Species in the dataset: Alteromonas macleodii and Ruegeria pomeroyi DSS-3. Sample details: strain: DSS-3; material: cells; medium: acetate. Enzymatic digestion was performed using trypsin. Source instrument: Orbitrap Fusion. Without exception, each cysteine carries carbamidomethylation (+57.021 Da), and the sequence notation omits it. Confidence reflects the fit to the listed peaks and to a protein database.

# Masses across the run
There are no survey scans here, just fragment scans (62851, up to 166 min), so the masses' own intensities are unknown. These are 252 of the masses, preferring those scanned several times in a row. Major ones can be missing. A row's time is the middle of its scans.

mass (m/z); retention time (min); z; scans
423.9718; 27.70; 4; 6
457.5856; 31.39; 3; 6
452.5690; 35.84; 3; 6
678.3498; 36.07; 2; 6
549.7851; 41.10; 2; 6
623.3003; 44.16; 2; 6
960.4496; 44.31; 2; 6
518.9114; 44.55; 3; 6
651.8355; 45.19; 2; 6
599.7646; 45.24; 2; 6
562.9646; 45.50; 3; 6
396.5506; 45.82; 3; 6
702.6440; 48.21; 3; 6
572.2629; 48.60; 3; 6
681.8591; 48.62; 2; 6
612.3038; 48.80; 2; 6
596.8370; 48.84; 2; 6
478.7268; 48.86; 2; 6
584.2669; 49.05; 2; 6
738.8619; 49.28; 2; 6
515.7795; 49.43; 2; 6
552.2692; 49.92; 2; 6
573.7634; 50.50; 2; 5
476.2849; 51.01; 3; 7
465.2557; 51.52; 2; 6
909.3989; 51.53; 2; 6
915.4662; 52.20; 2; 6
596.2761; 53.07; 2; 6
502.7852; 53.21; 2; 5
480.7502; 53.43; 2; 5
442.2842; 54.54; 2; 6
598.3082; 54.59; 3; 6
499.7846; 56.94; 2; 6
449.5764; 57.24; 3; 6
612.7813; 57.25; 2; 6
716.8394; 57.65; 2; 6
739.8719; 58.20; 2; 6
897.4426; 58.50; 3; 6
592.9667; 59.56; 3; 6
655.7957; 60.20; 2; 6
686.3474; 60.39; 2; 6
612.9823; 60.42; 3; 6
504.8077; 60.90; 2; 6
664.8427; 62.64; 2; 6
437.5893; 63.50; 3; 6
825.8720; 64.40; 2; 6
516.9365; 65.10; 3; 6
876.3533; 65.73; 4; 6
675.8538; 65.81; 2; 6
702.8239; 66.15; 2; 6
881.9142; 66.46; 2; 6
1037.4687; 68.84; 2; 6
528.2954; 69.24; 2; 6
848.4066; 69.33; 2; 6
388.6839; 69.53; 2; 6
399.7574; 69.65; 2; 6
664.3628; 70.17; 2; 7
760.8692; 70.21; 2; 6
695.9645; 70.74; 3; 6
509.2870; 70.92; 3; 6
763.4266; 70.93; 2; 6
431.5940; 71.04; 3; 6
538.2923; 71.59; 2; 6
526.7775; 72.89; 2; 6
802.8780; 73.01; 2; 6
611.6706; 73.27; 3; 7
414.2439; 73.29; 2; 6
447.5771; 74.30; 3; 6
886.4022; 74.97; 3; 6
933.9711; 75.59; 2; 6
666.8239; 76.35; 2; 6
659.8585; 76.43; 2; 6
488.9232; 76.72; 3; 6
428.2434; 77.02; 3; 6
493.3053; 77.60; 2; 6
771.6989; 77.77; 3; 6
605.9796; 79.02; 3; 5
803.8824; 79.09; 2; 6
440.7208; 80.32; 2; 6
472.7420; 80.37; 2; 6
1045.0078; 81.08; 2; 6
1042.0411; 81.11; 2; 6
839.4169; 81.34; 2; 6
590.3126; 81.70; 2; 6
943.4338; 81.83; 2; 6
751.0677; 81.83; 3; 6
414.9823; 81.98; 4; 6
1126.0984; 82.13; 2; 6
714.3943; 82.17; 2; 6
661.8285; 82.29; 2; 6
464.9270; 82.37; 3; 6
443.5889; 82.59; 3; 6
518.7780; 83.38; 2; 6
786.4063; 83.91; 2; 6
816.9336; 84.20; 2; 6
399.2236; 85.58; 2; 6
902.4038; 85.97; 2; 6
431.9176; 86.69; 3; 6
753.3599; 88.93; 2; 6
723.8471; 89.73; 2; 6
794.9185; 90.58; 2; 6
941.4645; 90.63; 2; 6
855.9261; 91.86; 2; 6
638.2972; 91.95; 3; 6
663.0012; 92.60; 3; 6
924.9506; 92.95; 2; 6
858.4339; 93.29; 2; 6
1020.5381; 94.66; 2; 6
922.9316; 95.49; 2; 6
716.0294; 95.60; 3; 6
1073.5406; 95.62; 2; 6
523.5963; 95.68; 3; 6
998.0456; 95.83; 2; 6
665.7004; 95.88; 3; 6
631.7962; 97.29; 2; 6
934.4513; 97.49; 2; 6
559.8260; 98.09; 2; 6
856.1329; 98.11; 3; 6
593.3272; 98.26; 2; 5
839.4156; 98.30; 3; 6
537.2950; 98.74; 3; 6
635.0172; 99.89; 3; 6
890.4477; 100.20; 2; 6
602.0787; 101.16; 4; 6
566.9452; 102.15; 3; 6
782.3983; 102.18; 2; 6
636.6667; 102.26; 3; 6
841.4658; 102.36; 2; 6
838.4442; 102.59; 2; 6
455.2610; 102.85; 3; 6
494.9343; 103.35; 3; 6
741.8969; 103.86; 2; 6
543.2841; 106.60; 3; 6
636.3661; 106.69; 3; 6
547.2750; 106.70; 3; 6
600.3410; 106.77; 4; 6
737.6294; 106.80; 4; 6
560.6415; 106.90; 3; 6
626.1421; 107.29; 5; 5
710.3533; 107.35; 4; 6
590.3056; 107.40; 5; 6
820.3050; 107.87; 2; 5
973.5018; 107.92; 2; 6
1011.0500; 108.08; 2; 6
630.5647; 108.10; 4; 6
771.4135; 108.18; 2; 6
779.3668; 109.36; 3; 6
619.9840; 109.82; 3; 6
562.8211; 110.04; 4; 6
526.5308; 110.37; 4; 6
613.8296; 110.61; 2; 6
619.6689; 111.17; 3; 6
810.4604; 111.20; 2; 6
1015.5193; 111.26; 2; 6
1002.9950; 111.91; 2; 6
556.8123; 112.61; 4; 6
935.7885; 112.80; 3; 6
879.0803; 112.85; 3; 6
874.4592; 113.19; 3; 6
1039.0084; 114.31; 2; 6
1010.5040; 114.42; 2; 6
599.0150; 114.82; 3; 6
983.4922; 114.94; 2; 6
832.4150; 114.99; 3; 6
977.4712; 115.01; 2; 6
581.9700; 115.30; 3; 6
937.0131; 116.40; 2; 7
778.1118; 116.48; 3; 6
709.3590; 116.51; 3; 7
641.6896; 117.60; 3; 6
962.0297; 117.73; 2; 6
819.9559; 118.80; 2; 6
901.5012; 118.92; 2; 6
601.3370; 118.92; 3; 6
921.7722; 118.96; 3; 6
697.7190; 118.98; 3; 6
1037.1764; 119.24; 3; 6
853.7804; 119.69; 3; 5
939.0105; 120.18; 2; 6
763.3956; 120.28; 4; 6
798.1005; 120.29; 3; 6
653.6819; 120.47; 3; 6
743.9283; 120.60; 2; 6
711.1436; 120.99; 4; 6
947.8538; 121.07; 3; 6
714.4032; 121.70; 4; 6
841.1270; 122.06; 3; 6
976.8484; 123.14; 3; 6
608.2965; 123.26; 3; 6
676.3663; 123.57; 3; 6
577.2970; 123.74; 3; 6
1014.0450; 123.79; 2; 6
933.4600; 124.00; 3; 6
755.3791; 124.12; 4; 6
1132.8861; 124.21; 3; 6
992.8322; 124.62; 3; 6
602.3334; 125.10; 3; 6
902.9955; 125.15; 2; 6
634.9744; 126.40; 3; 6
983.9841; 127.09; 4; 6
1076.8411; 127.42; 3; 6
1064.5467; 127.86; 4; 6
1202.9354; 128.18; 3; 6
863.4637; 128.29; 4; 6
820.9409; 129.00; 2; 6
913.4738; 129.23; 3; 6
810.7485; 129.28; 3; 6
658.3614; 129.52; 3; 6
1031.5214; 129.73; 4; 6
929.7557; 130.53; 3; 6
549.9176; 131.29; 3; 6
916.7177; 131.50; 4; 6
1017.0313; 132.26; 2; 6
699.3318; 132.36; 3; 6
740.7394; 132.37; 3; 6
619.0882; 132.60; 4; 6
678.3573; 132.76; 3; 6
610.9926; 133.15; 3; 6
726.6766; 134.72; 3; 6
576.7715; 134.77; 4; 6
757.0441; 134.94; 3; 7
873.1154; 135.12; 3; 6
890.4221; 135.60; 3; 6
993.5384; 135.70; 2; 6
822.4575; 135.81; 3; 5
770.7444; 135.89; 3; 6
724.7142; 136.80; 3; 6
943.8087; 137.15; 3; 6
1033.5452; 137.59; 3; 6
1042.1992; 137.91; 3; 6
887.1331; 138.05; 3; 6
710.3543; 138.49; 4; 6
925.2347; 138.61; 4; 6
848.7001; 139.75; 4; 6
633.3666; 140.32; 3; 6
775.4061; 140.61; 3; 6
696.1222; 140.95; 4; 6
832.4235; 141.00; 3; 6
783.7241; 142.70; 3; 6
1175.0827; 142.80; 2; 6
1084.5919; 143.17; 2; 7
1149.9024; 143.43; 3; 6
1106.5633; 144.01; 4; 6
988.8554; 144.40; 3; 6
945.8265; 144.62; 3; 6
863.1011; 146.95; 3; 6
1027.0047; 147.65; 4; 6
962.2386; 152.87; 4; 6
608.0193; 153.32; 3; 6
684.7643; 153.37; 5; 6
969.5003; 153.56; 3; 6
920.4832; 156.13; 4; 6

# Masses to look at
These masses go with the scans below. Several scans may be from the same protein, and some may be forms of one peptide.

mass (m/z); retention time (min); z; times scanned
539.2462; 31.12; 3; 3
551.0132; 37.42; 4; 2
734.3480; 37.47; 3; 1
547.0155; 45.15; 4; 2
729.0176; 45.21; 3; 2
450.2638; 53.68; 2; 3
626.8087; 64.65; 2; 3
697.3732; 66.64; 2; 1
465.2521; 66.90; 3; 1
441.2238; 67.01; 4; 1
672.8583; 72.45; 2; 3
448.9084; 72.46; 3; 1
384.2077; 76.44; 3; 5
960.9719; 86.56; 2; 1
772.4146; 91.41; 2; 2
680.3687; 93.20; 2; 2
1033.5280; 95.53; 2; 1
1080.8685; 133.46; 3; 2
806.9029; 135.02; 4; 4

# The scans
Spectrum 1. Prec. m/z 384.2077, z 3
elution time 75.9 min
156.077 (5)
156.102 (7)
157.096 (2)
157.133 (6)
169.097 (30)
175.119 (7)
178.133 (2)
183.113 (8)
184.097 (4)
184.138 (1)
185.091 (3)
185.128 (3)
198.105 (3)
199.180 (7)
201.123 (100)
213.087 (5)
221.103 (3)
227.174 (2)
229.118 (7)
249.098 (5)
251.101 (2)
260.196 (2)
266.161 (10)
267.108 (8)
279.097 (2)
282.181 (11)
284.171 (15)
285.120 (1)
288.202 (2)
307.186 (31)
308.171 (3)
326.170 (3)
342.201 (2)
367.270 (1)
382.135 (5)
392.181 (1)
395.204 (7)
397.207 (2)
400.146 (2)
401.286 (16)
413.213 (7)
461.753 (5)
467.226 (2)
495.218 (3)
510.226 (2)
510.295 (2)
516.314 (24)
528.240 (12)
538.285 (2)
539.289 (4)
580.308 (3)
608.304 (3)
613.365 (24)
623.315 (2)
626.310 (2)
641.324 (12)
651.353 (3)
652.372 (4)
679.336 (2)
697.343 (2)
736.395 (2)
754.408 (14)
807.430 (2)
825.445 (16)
Peaks accounted for: a2+ 201.123, internal PA 169.097, y7+ 825.445, y2+ 284.171, y6+ 754.408, y5+ 641.324, y4+ 528.240, internal LPA 282.181, y2-H2O+ 266.161, internal EH 267.108, b2+ 229.118, y3+ 413.213, internal LI-CO 199.180, y3-H2O+ 395.204, internal AL-CO 157.133, internal EH-H2O 249.098, y8++ 461.753, internal DEH 382.135, y8+++ 308.171, b3+ 326.170, internal IDEH 495.218, internal AL 185.128, y3-H2O++ 198.105, y6-H2O+ 736.395, b5+ 510.295, y5-H2O+ 623.315, y7-H2O+ 807.430, y4-H2O+ 510.226, internal LI 227.174, b4+ 397.207, internal LID 342.201
Assignment: DLPALIDEHK
Confidence in the match: 99%
Runners-up: none
Source protein: Alanine--tRNA ligase (alaS, Q5LRU1)

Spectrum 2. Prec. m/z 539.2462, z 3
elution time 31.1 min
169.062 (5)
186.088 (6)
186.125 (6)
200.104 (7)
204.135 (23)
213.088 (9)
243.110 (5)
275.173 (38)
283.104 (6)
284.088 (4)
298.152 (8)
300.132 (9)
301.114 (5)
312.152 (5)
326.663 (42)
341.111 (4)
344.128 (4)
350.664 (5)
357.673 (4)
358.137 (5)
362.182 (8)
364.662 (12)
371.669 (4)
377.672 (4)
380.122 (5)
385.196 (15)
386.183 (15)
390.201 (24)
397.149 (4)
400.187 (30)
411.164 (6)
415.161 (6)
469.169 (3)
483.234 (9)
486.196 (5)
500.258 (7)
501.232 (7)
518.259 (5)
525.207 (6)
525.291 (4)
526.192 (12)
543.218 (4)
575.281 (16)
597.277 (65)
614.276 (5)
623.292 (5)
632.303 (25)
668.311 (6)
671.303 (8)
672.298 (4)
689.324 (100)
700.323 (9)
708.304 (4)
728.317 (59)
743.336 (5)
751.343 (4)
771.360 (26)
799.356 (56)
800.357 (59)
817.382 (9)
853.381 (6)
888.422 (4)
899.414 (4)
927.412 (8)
Peaks accounted for: y8+ 689.324, b7+ 597.277, b8+ 728.317, y9-NH3+ 800.357, b9+ 799.356, y3+ 275.173, a9+ 771.360, y7+ 632.303, y4+ 390.201, y2+ 204.135, y6+ 575.281, b5+ 385.196, b8++ 364.662, y9+ 817.382, internal QGGG 300.132, a8+ 700.323, internal PD 213.088, b10+ 927.412, internal AQ 200.104, y5-NH3+ 501.232, internal QG 186.088, y2-H2O+ 186.125, internal GQD 301.114, internal QGG 243.110, y5+ 518.259, internal GGQD 358.137, y8-NH3+ 672.298, y10+ 888.422, internal PDM 344.128, y16++ 751.343, a10+ 899.414
Assignment: GGGGRPDMAQGGGQDAGK
Confidence in the match: 99%
Runners-up: none
Source protein: Alanine--tRNA ligase (alaS, Q5LRU1)

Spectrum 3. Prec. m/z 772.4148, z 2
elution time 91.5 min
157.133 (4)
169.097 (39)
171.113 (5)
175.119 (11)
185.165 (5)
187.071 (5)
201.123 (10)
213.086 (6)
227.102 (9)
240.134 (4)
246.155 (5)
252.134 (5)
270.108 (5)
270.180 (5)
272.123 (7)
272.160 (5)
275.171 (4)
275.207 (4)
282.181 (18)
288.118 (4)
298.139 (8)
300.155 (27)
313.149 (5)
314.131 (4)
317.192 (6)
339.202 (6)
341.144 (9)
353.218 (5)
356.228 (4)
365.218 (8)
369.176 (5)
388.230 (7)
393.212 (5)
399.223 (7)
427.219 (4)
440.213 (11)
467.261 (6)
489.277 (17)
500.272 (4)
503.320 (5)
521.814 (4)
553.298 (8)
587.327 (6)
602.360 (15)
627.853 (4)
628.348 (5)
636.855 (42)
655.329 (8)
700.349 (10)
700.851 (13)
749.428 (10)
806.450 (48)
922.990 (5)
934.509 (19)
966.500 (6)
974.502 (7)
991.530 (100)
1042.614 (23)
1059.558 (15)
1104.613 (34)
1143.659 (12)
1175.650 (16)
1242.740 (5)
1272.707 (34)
Peaks accounted for: y10+ 991.530, y8+ 806.450, y13++ 636.855, internal PA 169.097, y11+ 1104.613, y13+ 1272.707, y9+ 934.509, internal PAL 282.181, y5+ 489.277, y12+ 1175.650, y6+ 602.360, b5+ 440.213, y1+ 175.119, y7+ 749.428, internal EP 227.102, internal AEP 298.139, b6+ 553.298, y10-NH3+ 974.502, b3+ 272.123, y4+ 388.230, y3+ 317.192, internal PALG 339.202, internal PALGQ 467.261, y2+ 246.155, y13-NH3++ 628.348, b4+ 369.176, internal LG 171.113, y13-H2O++ 627.853
Assignment: AAEPALGQGFITAAAR
Confidence in the match: 99%
Runners-up: none
Source protein: Methyltransferase, putative (SPO3655, Q5LMA8)
Probably co-isolated: ADIVTPDTLIDIKK [z=2] - b2+ 187.071, y2+ 275.207, b3+ 300.155, b4+ 399.223, b5+ 500.272, y4+ 503.320, y9+ 1042.614, y10+ 1143.659

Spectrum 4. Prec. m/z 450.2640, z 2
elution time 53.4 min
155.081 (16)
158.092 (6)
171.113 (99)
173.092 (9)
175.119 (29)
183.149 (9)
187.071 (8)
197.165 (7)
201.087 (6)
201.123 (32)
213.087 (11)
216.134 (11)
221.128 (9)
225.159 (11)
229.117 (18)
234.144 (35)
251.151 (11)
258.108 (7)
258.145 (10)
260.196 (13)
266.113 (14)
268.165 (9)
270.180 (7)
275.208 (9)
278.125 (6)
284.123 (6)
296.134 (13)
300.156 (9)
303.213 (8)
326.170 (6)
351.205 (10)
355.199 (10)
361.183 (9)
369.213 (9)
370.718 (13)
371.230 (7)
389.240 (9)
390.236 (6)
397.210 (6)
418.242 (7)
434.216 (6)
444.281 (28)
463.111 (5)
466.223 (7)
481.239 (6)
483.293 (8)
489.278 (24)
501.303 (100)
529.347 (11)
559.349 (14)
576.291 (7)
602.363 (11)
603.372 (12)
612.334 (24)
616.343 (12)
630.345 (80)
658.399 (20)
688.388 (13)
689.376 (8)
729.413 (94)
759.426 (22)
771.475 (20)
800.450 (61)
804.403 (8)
Peaks accounted for: y5+ 501.303, b2+ 171.113, y7+ 729.413, y6+ 630.345, y8+ 800.450, y2+ 234.144, internal LS 201.123, y4+ 444.281, y6-H2O+ 612.334, internal VE 229.117, internal GP 155.081, internal EGP-H2O 266.113, y2-H2O+ 216.134, internal GPLS 355.199, internal GPL 268.165, internal AVE 300.156, y5-H2O+ 483.293, internal EG 187.071, b3+ 270.180, internal EGP 284.123, internal EGPL 397.210
Assignment: VAVEGPLSK
Confidence in the match: 99%
Runners-up: none
Source protein: Methyltransferase, putative (SPO3655, Q5LMA8)

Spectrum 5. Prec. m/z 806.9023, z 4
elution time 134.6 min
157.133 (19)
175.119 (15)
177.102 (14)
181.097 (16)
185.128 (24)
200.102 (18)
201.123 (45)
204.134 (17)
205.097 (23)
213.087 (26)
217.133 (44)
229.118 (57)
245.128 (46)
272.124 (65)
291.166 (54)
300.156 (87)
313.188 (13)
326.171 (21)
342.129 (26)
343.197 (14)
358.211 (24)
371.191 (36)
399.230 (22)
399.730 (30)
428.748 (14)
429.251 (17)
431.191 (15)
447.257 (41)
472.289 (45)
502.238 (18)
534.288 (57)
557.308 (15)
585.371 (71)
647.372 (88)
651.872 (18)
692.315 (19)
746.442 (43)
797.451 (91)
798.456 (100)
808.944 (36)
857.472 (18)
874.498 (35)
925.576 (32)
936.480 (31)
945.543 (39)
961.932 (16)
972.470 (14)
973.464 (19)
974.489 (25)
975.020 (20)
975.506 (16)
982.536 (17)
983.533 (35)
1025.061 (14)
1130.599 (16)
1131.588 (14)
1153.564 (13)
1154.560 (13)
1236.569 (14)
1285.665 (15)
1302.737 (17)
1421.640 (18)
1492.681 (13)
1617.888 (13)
Peaks accounted for: y7+ 647.372, b3+ 300.156, b2+ 229.118, y6+ 534.288, y3+ 291.166, a2+ 201.123, y8+ 746.442, y5+ 447.257, y10+ 945.543, y9+ 874.498, internal PFL 358.211, y9-NH3+ 857.472, b5+ 502.238, y13++ 651.872, y20-H2O++ 982.536, y5-H2O+ 429.251, y13+ 1302.737, y2+ 204.134, b22++ 961.932, internal PFLAQ 557.308, b4+ 431.191, y9-H2O++ 428.748, internal LAQ 313.188
Assignment: DLAMAGGAGQGGGAETHEVGGVPFLAQVLSGVSGK
Confidence in the match: 90%
Runners-up: none
Source protein: Alanine--tRNA ligase (alaS, Q5LRU1)

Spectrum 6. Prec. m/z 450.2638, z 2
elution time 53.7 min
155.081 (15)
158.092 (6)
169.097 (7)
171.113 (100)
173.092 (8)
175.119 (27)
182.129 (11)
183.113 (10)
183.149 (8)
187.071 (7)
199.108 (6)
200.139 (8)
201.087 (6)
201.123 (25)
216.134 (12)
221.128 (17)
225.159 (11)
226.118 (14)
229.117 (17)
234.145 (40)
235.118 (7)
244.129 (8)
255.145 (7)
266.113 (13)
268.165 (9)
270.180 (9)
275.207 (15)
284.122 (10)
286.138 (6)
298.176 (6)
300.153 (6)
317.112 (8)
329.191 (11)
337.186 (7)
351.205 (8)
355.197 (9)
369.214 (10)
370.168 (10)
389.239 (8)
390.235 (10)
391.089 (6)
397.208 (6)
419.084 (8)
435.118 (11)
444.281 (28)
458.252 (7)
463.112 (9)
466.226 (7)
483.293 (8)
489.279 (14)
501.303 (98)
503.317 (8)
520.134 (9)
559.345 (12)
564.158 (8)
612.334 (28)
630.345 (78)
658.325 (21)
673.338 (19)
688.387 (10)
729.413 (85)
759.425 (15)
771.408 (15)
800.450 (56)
Same precursor as scan 4 and at about the same time. Recurring here: scan 4's b2+, b3+, y2+, y4+, y5+, y6+, y7+ and y8+.
Peaks accounted for: b2+ 171.113, y5+ 501.303, y7+ 729.413, y6+ 630.345, y8+ 800.450, y2+ 234.145, y4+ 444.281, y6-H2O+ 612.334, internal LS 201.123, internal VE 229.117, internal GP 155.081, internal EGP-H2O 266.113, y2-H2O+ 216.134, internal LS-H2O 183.113, internal EGP 284.122, internal GPL 268.165, internal GPLS 355.197, b3+ 270.180, y5-H2O+ 483.293, internal EG 187.071, internal EGPL 397.208, internal AVE 300.153, internal PLS 298.176, internal VEG 286.138
Assignment: VAVEGPLSK
Confidence in the match: 99%
Runners-up: none
Source protein: Methyltransferase, putative (SPO3655, Q5LMA8)

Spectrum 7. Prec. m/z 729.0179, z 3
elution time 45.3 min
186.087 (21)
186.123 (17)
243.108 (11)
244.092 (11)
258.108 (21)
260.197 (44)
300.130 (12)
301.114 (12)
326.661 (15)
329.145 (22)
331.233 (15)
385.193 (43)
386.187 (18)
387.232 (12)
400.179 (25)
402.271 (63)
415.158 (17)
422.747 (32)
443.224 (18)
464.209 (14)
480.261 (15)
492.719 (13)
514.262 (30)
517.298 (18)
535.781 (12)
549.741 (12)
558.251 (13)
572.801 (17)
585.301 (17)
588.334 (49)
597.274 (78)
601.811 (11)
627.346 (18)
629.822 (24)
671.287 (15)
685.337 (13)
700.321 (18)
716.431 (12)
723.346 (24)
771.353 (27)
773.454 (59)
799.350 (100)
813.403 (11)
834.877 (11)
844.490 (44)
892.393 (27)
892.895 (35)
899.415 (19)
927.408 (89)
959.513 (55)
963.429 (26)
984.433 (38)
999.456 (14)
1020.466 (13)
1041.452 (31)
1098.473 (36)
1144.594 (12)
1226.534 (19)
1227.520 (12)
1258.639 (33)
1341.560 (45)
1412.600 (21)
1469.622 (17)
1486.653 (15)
Against scan 2, the neutral mass is about 569.32 Da heavier. The peaks in common include that scan's b5+, b7+, b9+ and b10+. Moved by the same mass: that scan's y2+ to 773.454 (y8+ here), y3+ to 844.490 (y9+ here), y4+ to 959.513 (y10+ here), y6+ to 1144.594 (y12+ here), y8+ to 1258.639 (y14+ here).
Peaks accounted for: b9+ 799.350, b10+ 927.408, b7+ 597.274, y4+ 402.271, y8+ 773.454, y10+ 959.513, y6+ 588.334, b15+ 1341.560, y9+ 844.490, y2+ 260.197, b5+ 385.193, b11+ 984.433, b13+ 1098.473, b20++ isotope 892.895, y14+ 1258.639, y9++ 422.747, b12+ 1041.452, a9+ 771.353, b20++ 892.393, b22++ 963.429, b9++ 400.179, y14++ 629.822, precursor-NH3+++ 723.346, internal ADAA 329.145, internal QG 186.087, internal ADA 258.108, b16+ 1412.600, b14+ 1226.534, a10+ 899.415, y5+ 517.298, b17+ 1469.622, y12++ 572.801, internal GK 186.123, b15++ 671.287, y10++ 480.261, y3+ 331.233, b10++ 464.209, b11++ 492.719, y15-NH3++ 685.337, y7+ 716.431, internal QGGG 300.130, b13++ 549.741, y8++ 387.232, internal GQD 301.114, y12+ 1144.594, y11-NH3++ 535.781, internal QGG 243.108, internal QD 244.092, b19++ 834.877
Assignment: GGGGRPDMAQGGGQDAGKADAAIK
Confidence in the match: 99%
Runners-up: none
Source protein: Alanine--tRNA ligase (alaS, Q5LRU1)

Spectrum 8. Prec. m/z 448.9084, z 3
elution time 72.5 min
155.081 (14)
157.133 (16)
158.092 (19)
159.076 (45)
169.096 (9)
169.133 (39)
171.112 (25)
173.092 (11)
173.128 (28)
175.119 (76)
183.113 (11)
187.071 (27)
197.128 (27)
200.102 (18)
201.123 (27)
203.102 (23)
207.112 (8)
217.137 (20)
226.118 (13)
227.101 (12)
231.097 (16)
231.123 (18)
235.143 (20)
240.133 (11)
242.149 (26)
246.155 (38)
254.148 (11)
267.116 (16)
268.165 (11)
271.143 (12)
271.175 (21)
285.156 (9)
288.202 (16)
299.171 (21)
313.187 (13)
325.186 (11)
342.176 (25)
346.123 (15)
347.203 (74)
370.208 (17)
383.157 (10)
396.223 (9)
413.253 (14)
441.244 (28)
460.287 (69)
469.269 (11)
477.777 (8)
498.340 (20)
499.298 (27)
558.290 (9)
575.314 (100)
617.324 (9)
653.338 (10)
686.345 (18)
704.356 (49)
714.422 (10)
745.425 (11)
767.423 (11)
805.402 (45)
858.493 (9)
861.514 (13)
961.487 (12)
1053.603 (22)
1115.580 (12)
Peaks accounted for: y5+ 575.314, y1+ 175.119, y3+ 347.203, y4+ 460.287, y6+ 704.356, y7+ 805.402, y2+ 246.155, internal VT-CO 173.128, b6+ 441.244, internal VT 201.123, b3+ 242.149, internal AV 171.112, internal TE-CO 203.102, internal VAAG 299.171, y1-NH3+ 158.092, internal AAG 200.102, y6-H2O+ 686.345, internal TE 231.097, internal TED 346.123, a6+ 413.253, internal TA-H2O 155.081, b4+ 313.187, y9+ 961.487, internal TA 173.092, internal VT-H2O 183.113, y5-NH3+ 558.290
Assignment: AAVAAGVTEDLTAR
Confidence in the match: 99%
Runners-up: none
Source protein: Alanine--tRNA ligase (alaS, Q5LRU1)

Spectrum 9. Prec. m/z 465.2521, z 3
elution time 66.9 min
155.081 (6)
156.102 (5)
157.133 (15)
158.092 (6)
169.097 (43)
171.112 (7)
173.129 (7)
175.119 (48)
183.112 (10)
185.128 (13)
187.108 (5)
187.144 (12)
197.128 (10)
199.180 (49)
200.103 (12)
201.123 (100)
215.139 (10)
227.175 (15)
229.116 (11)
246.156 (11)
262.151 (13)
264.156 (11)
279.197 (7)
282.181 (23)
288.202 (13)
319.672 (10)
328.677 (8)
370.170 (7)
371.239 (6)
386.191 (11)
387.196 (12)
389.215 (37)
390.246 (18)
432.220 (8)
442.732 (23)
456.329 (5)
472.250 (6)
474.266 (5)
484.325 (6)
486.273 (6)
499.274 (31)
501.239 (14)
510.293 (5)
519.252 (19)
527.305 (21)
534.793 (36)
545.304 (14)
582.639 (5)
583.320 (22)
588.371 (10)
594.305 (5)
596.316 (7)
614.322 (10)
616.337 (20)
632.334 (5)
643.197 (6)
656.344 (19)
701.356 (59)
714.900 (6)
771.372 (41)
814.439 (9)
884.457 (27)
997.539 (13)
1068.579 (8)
Relative to scan 1, the neutral mass is about 243.13 Da heavier. Recurring here: scan 1's b2+ and b5+. Shifted by that mass: that scan's y2+ to 527.305 (y4+ here), y3+ to 656.344 (y5+ here), y4+ to 771.372 (y6+ here), y5+ to 884.457 (y7+ here), y6+ to 997.539 (y8+ here).
Peaks accounted for: a2+ 201.123, internal LI-CO 199.180, y1+ 175.119, internal PA 169.097, y6+ 771.372, y10+++ 389.215, y9++ 534.793, y8++ 499.274, y7+ 884.457, y7++ 442.732, internal LPA 282.181, y10++ 583.320, y4+ 527.305, y5+ 656.344, y3+ 390.246, internal LI 227.175, internal AL-CO 157.133, y2+ 262.151, internal AL 185.128, y8+ 997.539, b2+ 229.116, y4++ 264.156, y6++ 386.191, y5-H2O++ 319.672, y9+ 1068.579, y5++ 328.677, y1-NH3+ 158.092, b5+ 510.293
Assignment: DLPALIDEHKSR
Confidence in the match: 99%
Runners-up: none
Source protein: Alanine--tRNA ligase (alaS, Q5LRU1)
Probably co-isolated: GAALAALADR [z=2] - b3+ 200.103, y4+ 474.266, y5+ 545.304, y6+ 616.337

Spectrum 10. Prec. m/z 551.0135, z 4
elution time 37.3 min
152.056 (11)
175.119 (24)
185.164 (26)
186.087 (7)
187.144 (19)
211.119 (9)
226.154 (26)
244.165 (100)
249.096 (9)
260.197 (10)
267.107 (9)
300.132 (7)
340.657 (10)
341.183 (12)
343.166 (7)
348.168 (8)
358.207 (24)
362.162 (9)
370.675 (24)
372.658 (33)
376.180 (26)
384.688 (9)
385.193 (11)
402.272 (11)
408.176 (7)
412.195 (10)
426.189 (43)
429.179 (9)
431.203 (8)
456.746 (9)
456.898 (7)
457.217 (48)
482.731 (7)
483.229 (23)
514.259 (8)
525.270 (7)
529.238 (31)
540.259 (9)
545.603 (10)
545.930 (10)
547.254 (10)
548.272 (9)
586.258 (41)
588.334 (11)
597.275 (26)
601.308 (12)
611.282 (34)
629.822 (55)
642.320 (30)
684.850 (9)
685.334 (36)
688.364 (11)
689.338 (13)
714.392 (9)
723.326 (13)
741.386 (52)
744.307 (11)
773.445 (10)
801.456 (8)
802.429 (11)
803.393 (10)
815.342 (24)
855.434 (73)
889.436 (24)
Relative to scan 7, the neutral mass is about 15.99 Da heavier. Recurring here: that scan's b5+, b7+, y2+, y4+, y6+, y8+ and y14++. Shifted by that mass, divided by the ion's charge: that scan's b9+ to 815.342, b9++ to 408.176.
Peaks accounted for: y14++ 629.822, y15-NH3++ 685.334, b8++ 372.658, b7+ 597.275, b9+ 815.342, y13++ 601.308, b5+ 385.193, y6+ 588.334, b8+ 744.307, y4+ 402.272, y2+ 260.197, y8+ 773.445, y15-H2O++ 684.850, internal QGGG 300.132, b9++ 408.176
Assignment: GGGGRPDM(ox)AQGGGQDAGKADAAIK
Confidence in the match: 90%
Runners-up: none
Source protein: Alanine--tRNA ligase (alaS, Q5LRU1)
Probably co-isolated: ARDADLVNPK [z=2] - y2+ 244.165, y3+ 358.207, b5+ 529.238, b6+ 642.320, b7+ 741.386, b8+ 855.434

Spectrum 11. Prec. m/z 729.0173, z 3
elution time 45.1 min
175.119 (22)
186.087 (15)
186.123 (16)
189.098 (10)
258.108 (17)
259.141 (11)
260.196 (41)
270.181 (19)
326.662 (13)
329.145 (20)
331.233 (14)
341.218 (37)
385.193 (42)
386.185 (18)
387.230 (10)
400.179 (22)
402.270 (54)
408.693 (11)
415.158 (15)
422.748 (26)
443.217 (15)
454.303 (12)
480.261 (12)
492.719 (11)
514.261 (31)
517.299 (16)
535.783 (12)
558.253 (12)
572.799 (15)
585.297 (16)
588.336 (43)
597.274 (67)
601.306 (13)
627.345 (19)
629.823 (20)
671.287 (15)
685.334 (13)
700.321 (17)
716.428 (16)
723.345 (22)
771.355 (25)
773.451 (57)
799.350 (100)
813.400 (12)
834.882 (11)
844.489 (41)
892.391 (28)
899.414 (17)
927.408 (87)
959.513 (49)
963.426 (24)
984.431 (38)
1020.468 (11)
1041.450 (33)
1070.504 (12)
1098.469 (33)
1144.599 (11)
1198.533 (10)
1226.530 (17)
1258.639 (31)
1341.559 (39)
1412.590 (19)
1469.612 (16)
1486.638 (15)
The same precursor as scan 7 and at about the same time. The peaks in common include scan 7's y9+, y9++, y10+, y10++, y12+, y12++, y14+ and y14++.
Peaks accounted for: b9+ 799.350, b10+ 927.408, b7+ 597.274, y8+ 773.451, y4+ 402.270, y10+ 959.513, y6+ 588.336, b5+ 385.193, y9+ 844.489, y2+ 260.196, b15+ 1341.559, b11+ 984.431, b12+ 1041.450, b13+ 1098.469, y14+ 1258.639, b20++ 892.391, y9++ 422.748, a9+ 771.355, b22++ 963.426, precursor-NH3+++ 723.345, b9++ 400.179, y14++ 629.823, internal ADAA 329.145, b16+ 1412.590, a10+ 899.414, internal ADA 258.108, b14+ 1226.530, b17+ 1469.612, y5+ 517.299, y7+ 716.428, internal GK 186.123, internal QG 186.087, y12++ 572.799, b15++ 671.287, y3+ 331.233, y13++ 601.306, y15-NH3++ 685.334, y10++ 480.261, y12+ 1144.599, b19++ 834.882, b11++ 492.719, a14+ 1198.533, y8++ 387.230
Assignment: GGGGRPDMAQGGGQDAGKADAAIK
Confidence in the match: 99%
Runners-up: none
Source protein: Alanine--tRNA ligase (alaS, Q5LRU1)

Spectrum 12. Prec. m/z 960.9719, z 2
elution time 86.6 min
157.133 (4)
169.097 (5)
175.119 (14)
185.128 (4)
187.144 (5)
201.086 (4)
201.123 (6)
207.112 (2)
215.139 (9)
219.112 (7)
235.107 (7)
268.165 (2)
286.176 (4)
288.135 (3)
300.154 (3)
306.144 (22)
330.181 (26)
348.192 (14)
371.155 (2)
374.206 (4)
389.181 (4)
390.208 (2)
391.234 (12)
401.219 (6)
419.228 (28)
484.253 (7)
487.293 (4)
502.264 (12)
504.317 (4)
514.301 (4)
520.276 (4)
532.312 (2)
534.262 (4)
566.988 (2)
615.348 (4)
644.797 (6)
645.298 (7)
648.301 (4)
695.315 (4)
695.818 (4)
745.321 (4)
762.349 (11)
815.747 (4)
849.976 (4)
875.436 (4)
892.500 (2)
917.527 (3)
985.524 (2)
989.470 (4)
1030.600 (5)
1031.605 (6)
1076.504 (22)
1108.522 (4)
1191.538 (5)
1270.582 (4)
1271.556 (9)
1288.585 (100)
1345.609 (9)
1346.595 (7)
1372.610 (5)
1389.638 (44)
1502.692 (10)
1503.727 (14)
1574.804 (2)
Peaks accounted for: y12+ 1288.585, y13+ 1389.638, b4+ 419.228, b3-H2O+ 330.181, y10+ 1076.504, internal SFA 306.144, b3+ 348.192, y1+ 175.119, a4+ 391.234, y7+ 762.349, y12-NH3+ 1271.556, internal IT 215.139, y12++ isotope 645.298, internal SF 235.107, internal FA 219.112, b2+ 201.123, b4-H2O+ 401.219, y12++ 644.797, y11+ 1191.538, internal IT-CO 187.144, y13-NH3+ 1372.610, internal AIT 286.176, y5+ 534.262, y6+ 648.301, b5-H2O+ 514.301, y8+ 875.436, y13++ isotope 695.818, y9+ 989.470, a5+ 504.317, y7-NH3+ 745.321, internal AI 185.128, internal AI-CO 157.133, y13++ 695.315, b6-H2O+ 615.348, y12-H2O+ 1270.582, internal SFA-H2O 288.135, internal AIT-H2O 268.165, b5+ 532.312, y3+ 390.208, internal SF-CO 207.112
Assignment: LSFAITPDSNINNGSSQR
Confidence in the match: 99%
Runners-up: none
Source protein: Surface lipoprotein assembly modifier C-terminal domain-containing protein (SPO1271, Q5LTY9)

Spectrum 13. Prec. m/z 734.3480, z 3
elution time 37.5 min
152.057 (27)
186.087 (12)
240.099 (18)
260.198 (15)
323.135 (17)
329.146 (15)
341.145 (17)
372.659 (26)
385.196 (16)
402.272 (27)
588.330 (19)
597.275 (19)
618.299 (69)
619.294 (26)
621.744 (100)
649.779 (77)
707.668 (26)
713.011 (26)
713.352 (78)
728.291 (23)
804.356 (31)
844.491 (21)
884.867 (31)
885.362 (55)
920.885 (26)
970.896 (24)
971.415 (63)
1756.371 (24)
Same neutral mass as scan 10, at another charge and at about the same time. Shared peaks include scan 10's b5+, b7+, b8++, y2+ and y4+.
Peaks accounted for: y4+ 402.272, b8++ 372.659, y9+ 844.491, b7+ 597.275, b5+ 385.196, internal ADAA 329.146, y2+ 260.198
Assignment: GGGGRPDM(ox)AQGGGQDAGKADAAIK
Confidence in the match: 90%
Runners-up: none
Source protein: Alanine--tRNA ligase (alaS, Q5LRU1)

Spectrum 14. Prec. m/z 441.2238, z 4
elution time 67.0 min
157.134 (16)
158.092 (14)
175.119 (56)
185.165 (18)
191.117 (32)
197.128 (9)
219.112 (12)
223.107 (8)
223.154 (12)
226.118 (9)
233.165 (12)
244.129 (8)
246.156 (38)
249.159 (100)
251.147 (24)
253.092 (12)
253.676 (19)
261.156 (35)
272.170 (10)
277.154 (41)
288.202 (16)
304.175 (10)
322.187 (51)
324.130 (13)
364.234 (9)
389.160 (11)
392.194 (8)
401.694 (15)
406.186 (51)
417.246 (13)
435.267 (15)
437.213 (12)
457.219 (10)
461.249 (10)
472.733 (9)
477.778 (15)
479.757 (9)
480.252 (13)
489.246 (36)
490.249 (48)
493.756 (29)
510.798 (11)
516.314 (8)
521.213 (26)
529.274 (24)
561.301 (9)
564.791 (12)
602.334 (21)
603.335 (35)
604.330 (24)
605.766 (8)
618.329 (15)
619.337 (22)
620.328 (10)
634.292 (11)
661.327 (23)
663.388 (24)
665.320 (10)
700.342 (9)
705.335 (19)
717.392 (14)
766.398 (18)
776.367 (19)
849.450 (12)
Peaks accounted for: y1+ 175.119, b3+ 322.187, y3+ 406.186, y2+ 246.156, b9++ 493.756, y4+ 521.213, b10++ 529.274, b6+ 663.388, y7+ 776.367, y6+ 705.335, a2+ 157.134, b4+ 435.267, y1-NH3+ 158.092, internal ADH 324.130, b8+ 849.450, b11++ 564.791, y3-NH3+ 389.160, y5+ 634.292, b3-H2O+ 304.175, y8++ 457.219, internal LHL 364.234, y11-H2O++ 605.766
Assignment: ALHLVEADHAALDCAR
Confidence in the match: 99%
Runners-up: none
Source protein: Methyltransferase, putative (SPO3655, Q5LMA8)
Probably co-isolated: YIIPMNK [z=2] - y2+ 261.156, b2+ 277.154, y3+ 392.194, y4+ 489.246, y5+ 602.334, b5+ 618.329

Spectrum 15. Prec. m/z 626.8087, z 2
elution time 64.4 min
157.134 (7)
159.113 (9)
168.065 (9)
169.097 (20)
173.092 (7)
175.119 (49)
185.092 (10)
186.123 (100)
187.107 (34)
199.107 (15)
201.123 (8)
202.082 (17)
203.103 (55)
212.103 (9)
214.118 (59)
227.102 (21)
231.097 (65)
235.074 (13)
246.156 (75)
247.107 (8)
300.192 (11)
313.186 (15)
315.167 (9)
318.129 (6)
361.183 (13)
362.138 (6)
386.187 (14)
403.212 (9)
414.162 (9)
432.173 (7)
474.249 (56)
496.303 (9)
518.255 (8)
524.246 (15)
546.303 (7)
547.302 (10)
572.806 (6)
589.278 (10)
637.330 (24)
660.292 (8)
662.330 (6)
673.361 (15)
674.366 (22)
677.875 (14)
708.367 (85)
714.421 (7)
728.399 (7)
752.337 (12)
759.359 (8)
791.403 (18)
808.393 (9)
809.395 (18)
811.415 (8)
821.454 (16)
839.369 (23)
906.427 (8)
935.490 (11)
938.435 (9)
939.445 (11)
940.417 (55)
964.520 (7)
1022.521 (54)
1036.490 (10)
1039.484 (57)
Peaks accounted for: y6+ 708.367, y2+ 246.156, b2+ 231.097, a2+ 203.103, y9+ 1022.521, y1+ 175.119, y5+ 637.330, y7+ 821.454, y4+ 524.246, y3+ 361.183, y8+ 935.490, b4-H2O+ 414.162, internal SNI 315.167, b4+ 432.173, b3+ 318.129
Assignment: TESNIALYDAR
Confidence in the match: 99%
Runners-up: none
Source protein: Surface lipoprotein assembly modifier C-terminal domain-containing protein (SPO1271, Q5LTY9)

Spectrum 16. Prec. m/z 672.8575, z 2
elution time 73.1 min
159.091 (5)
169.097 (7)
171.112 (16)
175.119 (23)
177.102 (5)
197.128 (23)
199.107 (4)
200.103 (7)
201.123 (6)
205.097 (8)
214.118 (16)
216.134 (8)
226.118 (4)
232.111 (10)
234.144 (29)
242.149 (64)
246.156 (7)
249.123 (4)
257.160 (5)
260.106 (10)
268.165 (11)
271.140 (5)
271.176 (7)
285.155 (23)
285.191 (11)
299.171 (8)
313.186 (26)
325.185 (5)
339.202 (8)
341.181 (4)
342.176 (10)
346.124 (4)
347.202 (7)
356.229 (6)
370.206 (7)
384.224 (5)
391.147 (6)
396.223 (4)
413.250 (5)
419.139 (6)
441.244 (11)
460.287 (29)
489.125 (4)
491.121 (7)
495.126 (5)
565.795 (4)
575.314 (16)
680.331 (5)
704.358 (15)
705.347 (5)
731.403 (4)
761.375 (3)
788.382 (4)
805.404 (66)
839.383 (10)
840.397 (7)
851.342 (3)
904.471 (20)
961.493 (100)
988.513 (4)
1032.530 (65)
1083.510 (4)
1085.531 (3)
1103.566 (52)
The same neutral mass as scan 8, at another charge. Recurring here: that scan's y1+, y2+, y3+, y4+, y5+, y6+, y7+ and y9+.
Peaks accounted for: y9+ 961.493, y7+ 805.404, y10+ 1032.530, b3+ 242.149, y11+ 1103.566, y4+ 460.287, b4+ 313.186, y1+ 175.119, y8+ 904.471, y5+ 575.314, internal AV 171.112, y6+ 704.358, a4+ 285.191, b6+ 441.244, internal VAAG 299.171, y3+ 347.202, y2+ 246.156, internal AAG 200.103, internal VT 201.123, a5+ 356.229, b5+ 384.224, a6+ 413.250, internal TED 346.124, y7-NH3+ 788.382
Assignment: AAVAAGVTEDLTAR
Confidence in the match: 99%
Runners-up: none
Source protein: Alanine--tRNA ligase (alaS, Q5LRU1)

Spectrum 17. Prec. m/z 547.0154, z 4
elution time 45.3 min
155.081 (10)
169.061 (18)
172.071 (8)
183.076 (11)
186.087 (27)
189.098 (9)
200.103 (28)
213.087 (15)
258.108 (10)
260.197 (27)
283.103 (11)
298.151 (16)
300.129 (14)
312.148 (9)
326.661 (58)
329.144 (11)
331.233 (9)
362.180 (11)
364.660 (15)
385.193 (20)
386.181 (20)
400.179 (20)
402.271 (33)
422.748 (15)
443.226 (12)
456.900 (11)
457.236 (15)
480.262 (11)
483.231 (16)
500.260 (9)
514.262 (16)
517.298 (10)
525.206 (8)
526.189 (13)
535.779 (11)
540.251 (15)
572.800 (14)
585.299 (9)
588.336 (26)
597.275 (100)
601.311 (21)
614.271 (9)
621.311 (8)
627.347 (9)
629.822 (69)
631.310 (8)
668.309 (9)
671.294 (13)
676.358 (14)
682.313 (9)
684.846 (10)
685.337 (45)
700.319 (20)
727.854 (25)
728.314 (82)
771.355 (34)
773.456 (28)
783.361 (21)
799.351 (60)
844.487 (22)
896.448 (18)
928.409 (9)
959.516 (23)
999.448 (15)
Same neutral mass as scan 7, at another charge and at about the same time. The peaks in common include that scan's y6+, y8+, y9+, y9++, y10+, y10++, y12++ and y14++.
Peaks accounted for: b7+ 597.275, b8+ 728.314, y14++ 629.822, b9+ 799.351, y15-NH3++ 685.337, a9+ 771.355, y4+ 402.271, y8+ 773.456, internal AQ 200.103, internal QG 186.087, y2+ 260.197, y6+ 588.336, y10+ 959.516, y9+ 844.487, y13++ 601.311, a8+ 700.319, b5+ 385.193, b9++ 400.179, b8++ 364.660, internal PD 213.087, y9++ 422.748, internal QGGG 300.129, y12++ 572.800, y10++ 480.262, internal ADAA 329.144, y11-NH3++ 535.779, y15-H2O++ 684.846, internal ADA 258.108, y5+ 517.298, y3+ 331.233, b3+ 172.071, y14-NH3++ 621.311
Assignment: GGGGRPDMAQGGGQDAGKADAAIK
Confidence in the match: 99%
Runners-up: none
Source protein: Alanine--tRNA ligase (alaS, Q5LRU1)

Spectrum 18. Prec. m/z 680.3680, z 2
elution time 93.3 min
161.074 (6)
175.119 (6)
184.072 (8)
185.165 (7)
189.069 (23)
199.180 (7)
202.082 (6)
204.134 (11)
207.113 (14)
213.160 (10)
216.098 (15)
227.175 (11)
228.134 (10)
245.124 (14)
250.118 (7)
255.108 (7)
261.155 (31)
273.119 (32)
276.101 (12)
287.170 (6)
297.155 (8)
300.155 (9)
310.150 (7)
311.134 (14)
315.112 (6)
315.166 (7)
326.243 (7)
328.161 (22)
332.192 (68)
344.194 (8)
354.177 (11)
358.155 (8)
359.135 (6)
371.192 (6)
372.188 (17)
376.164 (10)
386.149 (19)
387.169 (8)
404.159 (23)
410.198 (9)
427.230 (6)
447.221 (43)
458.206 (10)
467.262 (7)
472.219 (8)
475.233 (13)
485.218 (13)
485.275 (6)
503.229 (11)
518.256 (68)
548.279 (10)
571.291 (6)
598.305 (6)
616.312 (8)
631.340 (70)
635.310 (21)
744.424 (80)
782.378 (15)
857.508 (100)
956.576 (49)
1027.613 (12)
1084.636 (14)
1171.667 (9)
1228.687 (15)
Peaks accounted for: y9+ 857.508, y8+ 744.424, y7+ 631.340, y4+ 332.192, y6+ 518.256, y10+ 956.576, y5+ 447.221, internal GSGA 273.119, y3+ 261.155, b5+ 404.159, b2+ 189.069, b5-H2O+ 386.149, internal SGA 216.098, y14+ 1228.687, y12+ 1084.636, b6-H2O+ 485.218, a6+ 475.233, b3+ 276.101, y11+ 1027.613, internal LL 227.175, b6+ 503.229, y2+ 204.134, internal GAV 228.134, a5+ 376.164, internal VL 213.160, y13+ 1171.667, internal IAD 300.155, internal GSG-H2O 184.072, b7+ 616.312, y4-NH3+ 315.166, internal VLL 326.243, internal LL-CO 199.180, internal VL-CO 185.165, internal GSG 202.082, b4-H2O+ 315.112, a2+ 161.074, b7-H2O+ 598.305, internal IADA 371.192
Assignment: MGSGAVLLIADAGGK
Confidence in the match: 99%
Runners-up: none
Source protein: Alanine--tRNA ligase (alaS, Q5LRU1)

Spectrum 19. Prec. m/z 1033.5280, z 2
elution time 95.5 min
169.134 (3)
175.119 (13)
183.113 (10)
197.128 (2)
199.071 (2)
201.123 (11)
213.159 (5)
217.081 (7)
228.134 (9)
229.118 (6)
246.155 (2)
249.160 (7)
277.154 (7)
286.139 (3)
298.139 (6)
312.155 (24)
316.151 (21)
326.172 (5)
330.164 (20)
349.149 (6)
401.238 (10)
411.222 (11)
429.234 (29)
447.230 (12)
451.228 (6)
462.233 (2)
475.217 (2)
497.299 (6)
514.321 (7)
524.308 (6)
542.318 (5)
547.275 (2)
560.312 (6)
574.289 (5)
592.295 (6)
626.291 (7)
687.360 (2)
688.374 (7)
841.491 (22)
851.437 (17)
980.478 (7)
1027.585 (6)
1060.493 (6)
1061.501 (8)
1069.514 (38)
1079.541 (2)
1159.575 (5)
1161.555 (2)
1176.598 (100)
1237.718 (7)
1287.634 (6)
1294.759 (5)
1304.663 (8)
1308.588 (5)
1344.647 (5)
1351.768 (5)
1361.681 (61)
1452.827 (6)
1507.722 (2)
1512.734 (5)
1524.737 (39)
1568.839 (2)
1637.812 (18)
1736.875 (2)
Peaks accounted for: y11+ 1176.598, y13+ 1361.681, y14+ 1524.737, b4+ 429.234, b3-H2O+ 312.155, internal SEV 316.151, b3+ 330.164, y15+ 1637.812, y8+ 851.437, y1+ 175.119, y5+ 447.230, b4-H2O+ 411.222, b2+ 201.123, b2-H2O+ 183.113, a4+ 401.238, internal LGG 228.134, y12+ 1304.663, y7+ 688.374, internal LY-CO 249.160, internal LY 277.154, a5+ 514.321, y9+ 980.478, internal SE 217.081, y12-NH3+ 1287.634, y6+ 560.312, internal EV 229.118, b5-H2O+ 524.308, internal SEV-H2O 298.139, internal YGQ 349.149, internal VL 213.159, b5+ 542.318, y13-NH3+ 1344.647, y11-NH3+ 1159.575, internal PVE 326.172, internal PV-CO 169.134, internal LYGQ 462.233, internal PV 197.128, internal SE-H2O 199.071, y2+ 246.155, y10+ 1079.541, y14-NH3+ 1507.722
Assignment: LSEVLYGQPVEYQLGGSAR
Confidence in the match: 99%
Runners-up: none
Source protein: Surface lipoprotein assembly modifier C-terminal domain-containing protein (SPO1271, Q5LTY9)

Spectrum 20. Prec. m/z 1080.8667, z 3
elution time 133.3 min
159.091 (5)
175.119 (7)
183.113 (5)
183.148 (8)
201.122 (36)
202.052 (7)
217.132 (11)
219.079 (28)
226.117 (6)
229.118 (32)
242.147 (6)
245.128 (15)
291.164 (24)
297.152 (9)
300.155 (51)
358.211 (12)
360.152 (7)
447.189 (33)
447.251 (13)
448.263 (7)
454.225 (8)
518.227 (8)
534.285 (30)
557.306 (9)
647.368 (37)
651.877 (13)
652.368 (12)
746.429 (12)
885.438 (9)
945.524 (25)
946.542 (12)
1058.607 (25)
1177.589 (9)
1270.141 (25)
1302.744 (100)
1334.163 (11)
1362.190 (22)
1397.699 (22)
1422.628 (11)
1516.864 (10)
Against scan 5, the neutral mass is about 16.00 Da heavier. Recurring here: scan 5's y3+, y5+, y6+, y7+, y8+, y10+, y13+ and y13++. Moved by the same mass: that scan's b4+ to 447.189, b5+ to 518.227.
Peaks accounted for: y13+ 1302.744, b3+ 300.155, y7+ 647.368, a2+ 201.122, b4+ 447.189, b2+ 229.118, y6+ 534.285, internal AM(ox) 219.079, y11+ 1058.607, y10+ 945.524, y3+ 291.164, y30++ 1362.190, b30++ 1397.699, internal PF 245.128, y5+ 447.251, y13++ 651.877, internal PFL 358.211, y8+ 746.429, internal PF-CO 217.132, internal PFLAQ 557.306, b5+ 518.227, b5-CH4SO+ 454.225
Assignment: DLAM(ox)AGGAGQGGGAETHEVGGVPFLAQVLSGVSGK
Confidence in the match: 90%
Runners-up: none
Source protein: Alanine--tRNA ligase (alaS, Q5LRU1)

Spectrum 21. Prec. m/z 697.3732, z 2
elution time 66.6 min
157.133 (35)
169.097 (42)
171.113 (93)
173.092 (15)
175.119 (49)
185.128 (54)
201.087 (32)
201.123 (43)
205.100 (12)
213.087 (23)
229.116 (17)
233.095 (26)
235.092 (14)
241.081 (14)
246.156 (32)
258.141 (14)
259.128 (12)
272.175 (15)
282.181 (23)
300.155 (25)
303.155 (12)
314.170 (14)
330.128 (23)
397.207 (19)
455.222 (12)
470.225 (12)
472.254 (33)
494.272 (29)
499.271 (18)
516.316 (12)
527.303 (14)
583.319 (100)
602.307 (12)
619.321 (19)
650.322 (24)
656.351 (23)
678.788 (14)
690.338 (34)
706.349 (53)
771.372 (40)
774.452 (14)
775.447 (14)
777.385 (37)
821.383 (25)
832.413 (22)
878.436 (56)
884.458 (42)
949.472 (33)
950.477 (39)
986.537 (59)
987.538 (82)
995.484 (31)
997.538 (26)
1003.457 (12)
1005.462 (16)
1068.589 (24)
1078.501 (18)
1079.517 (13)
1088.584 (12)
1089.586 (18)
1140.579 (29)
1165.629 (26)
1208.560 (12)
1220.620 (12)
The same neutral mass as scan 9, in a different charge state and at about the same time. Recurring here: that scan's y4+, y5+, y6+, y7+, y8+, y8++, y9+ and y10++.
Peaks accounted for: y10++ 583.319, y1+ 175.119, a2+ 201.123, y7+ 884.458, y6+ 771.372, y10+ 1165.629, y8+ 997.538, y9+ 1068.589, internal LPA 282.181, y5+ 656.351, b4+ 397.207, y8++ 499.271, b2+ 229.116, y4+ 527.303
Assignment: DLPALIDEHKSR
Confidence in the match: 99%
Runners-up: none
Source protein: Alanine--tRNA ligase (alaS, Q5LRU1)

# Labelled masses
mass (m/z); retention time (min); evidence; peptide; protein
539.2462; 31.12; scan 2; GGGGRPDMAQGGGQDAGK; alaS
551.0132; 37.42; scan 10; GGGGRPDM(ox)AQGGGQDAGKADAAIK; alaS
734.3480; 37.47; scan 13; GGGGRPDM(ox)AQGGGQDAGKADAAIK; alaS
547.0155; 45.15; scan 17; GGGGRPDMAQGGGQDAGKADAAIK; alaS
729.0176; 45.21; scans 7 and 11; GGGGRPDMAQGGGQDAGKADAAIK; alaS
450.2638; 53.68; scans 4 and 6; VAVEGPLSK; Methyltransferase, putative (Q5LMA8)
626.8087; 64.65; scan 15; TESNIALYDAR; Surface lipoprotein assembly modifier C-terminal domain-containing protein (Q5LTY9)
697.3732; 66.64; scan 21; DLPALIDEHKSR; alaS
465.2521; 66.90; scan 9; DLPALIDEHKSR; alaS
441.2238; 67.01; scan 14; ALHLVEADHAALDCAR; Methyltransferase, putative (Q5LMA8)
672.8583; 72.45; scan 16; AAVAAGVTEDLTAR; alaS
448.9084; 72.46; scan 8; AAVAAGVTEDLTAR; alaS
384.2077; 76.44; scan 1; DLPALIDEHK; alaS
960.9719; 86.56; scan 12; LSFAITPDSNINNGSSQR; Surface lipoprotein assembly modifier C-terminal domain-containing protein (Q5LTY9)
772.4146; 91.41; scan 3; AAEPALGQGFITAAAR; Methyltransferase, putative (Q5LMA8)
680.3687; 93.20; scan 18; MGSGAVLLIADAGGK; alaS
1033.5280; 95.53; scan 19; LSEVLYGQPVEYQLGGSAR; Surface lipoprotein assembly modifier C-terminal domain-containing protein (Q5LTY9)
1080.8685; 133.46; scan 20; DLAM(ox)AGGAGQGGGAETHEVGGVPFLAQVLSGVSGK; alaS
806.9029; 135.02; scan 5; DLAMAGGAGQGGGAETHEVGGVPFLAQVLSGVSGK; alaS

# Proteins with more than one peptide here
- Scans 1, 2, 5, 7, 8, 9, 10, 11, 13, 16, 17, 18, 20 and 21: 7 peptides of Alanine--tRNA ligase (alaS, Q5LRU1). These scans cover residues 766-841 and 859-882 of its 890 residues.
- Scans 3, 4, 6 and 14: 3 peptides of Methyltransferase, putative (SPO3655, Q5LMA8). These scans cover residues 115-123, 205-220 and 258-273 of its 321 residues.
- Scans 12, 15 and 19: 3 peptides of Surface lipoprotein assembly modifier C-terminal domain-containing protein (SPO1271, Q5LTY9). These scans cover residues 163-180, 188-206 and 445-455 of its 467 residues.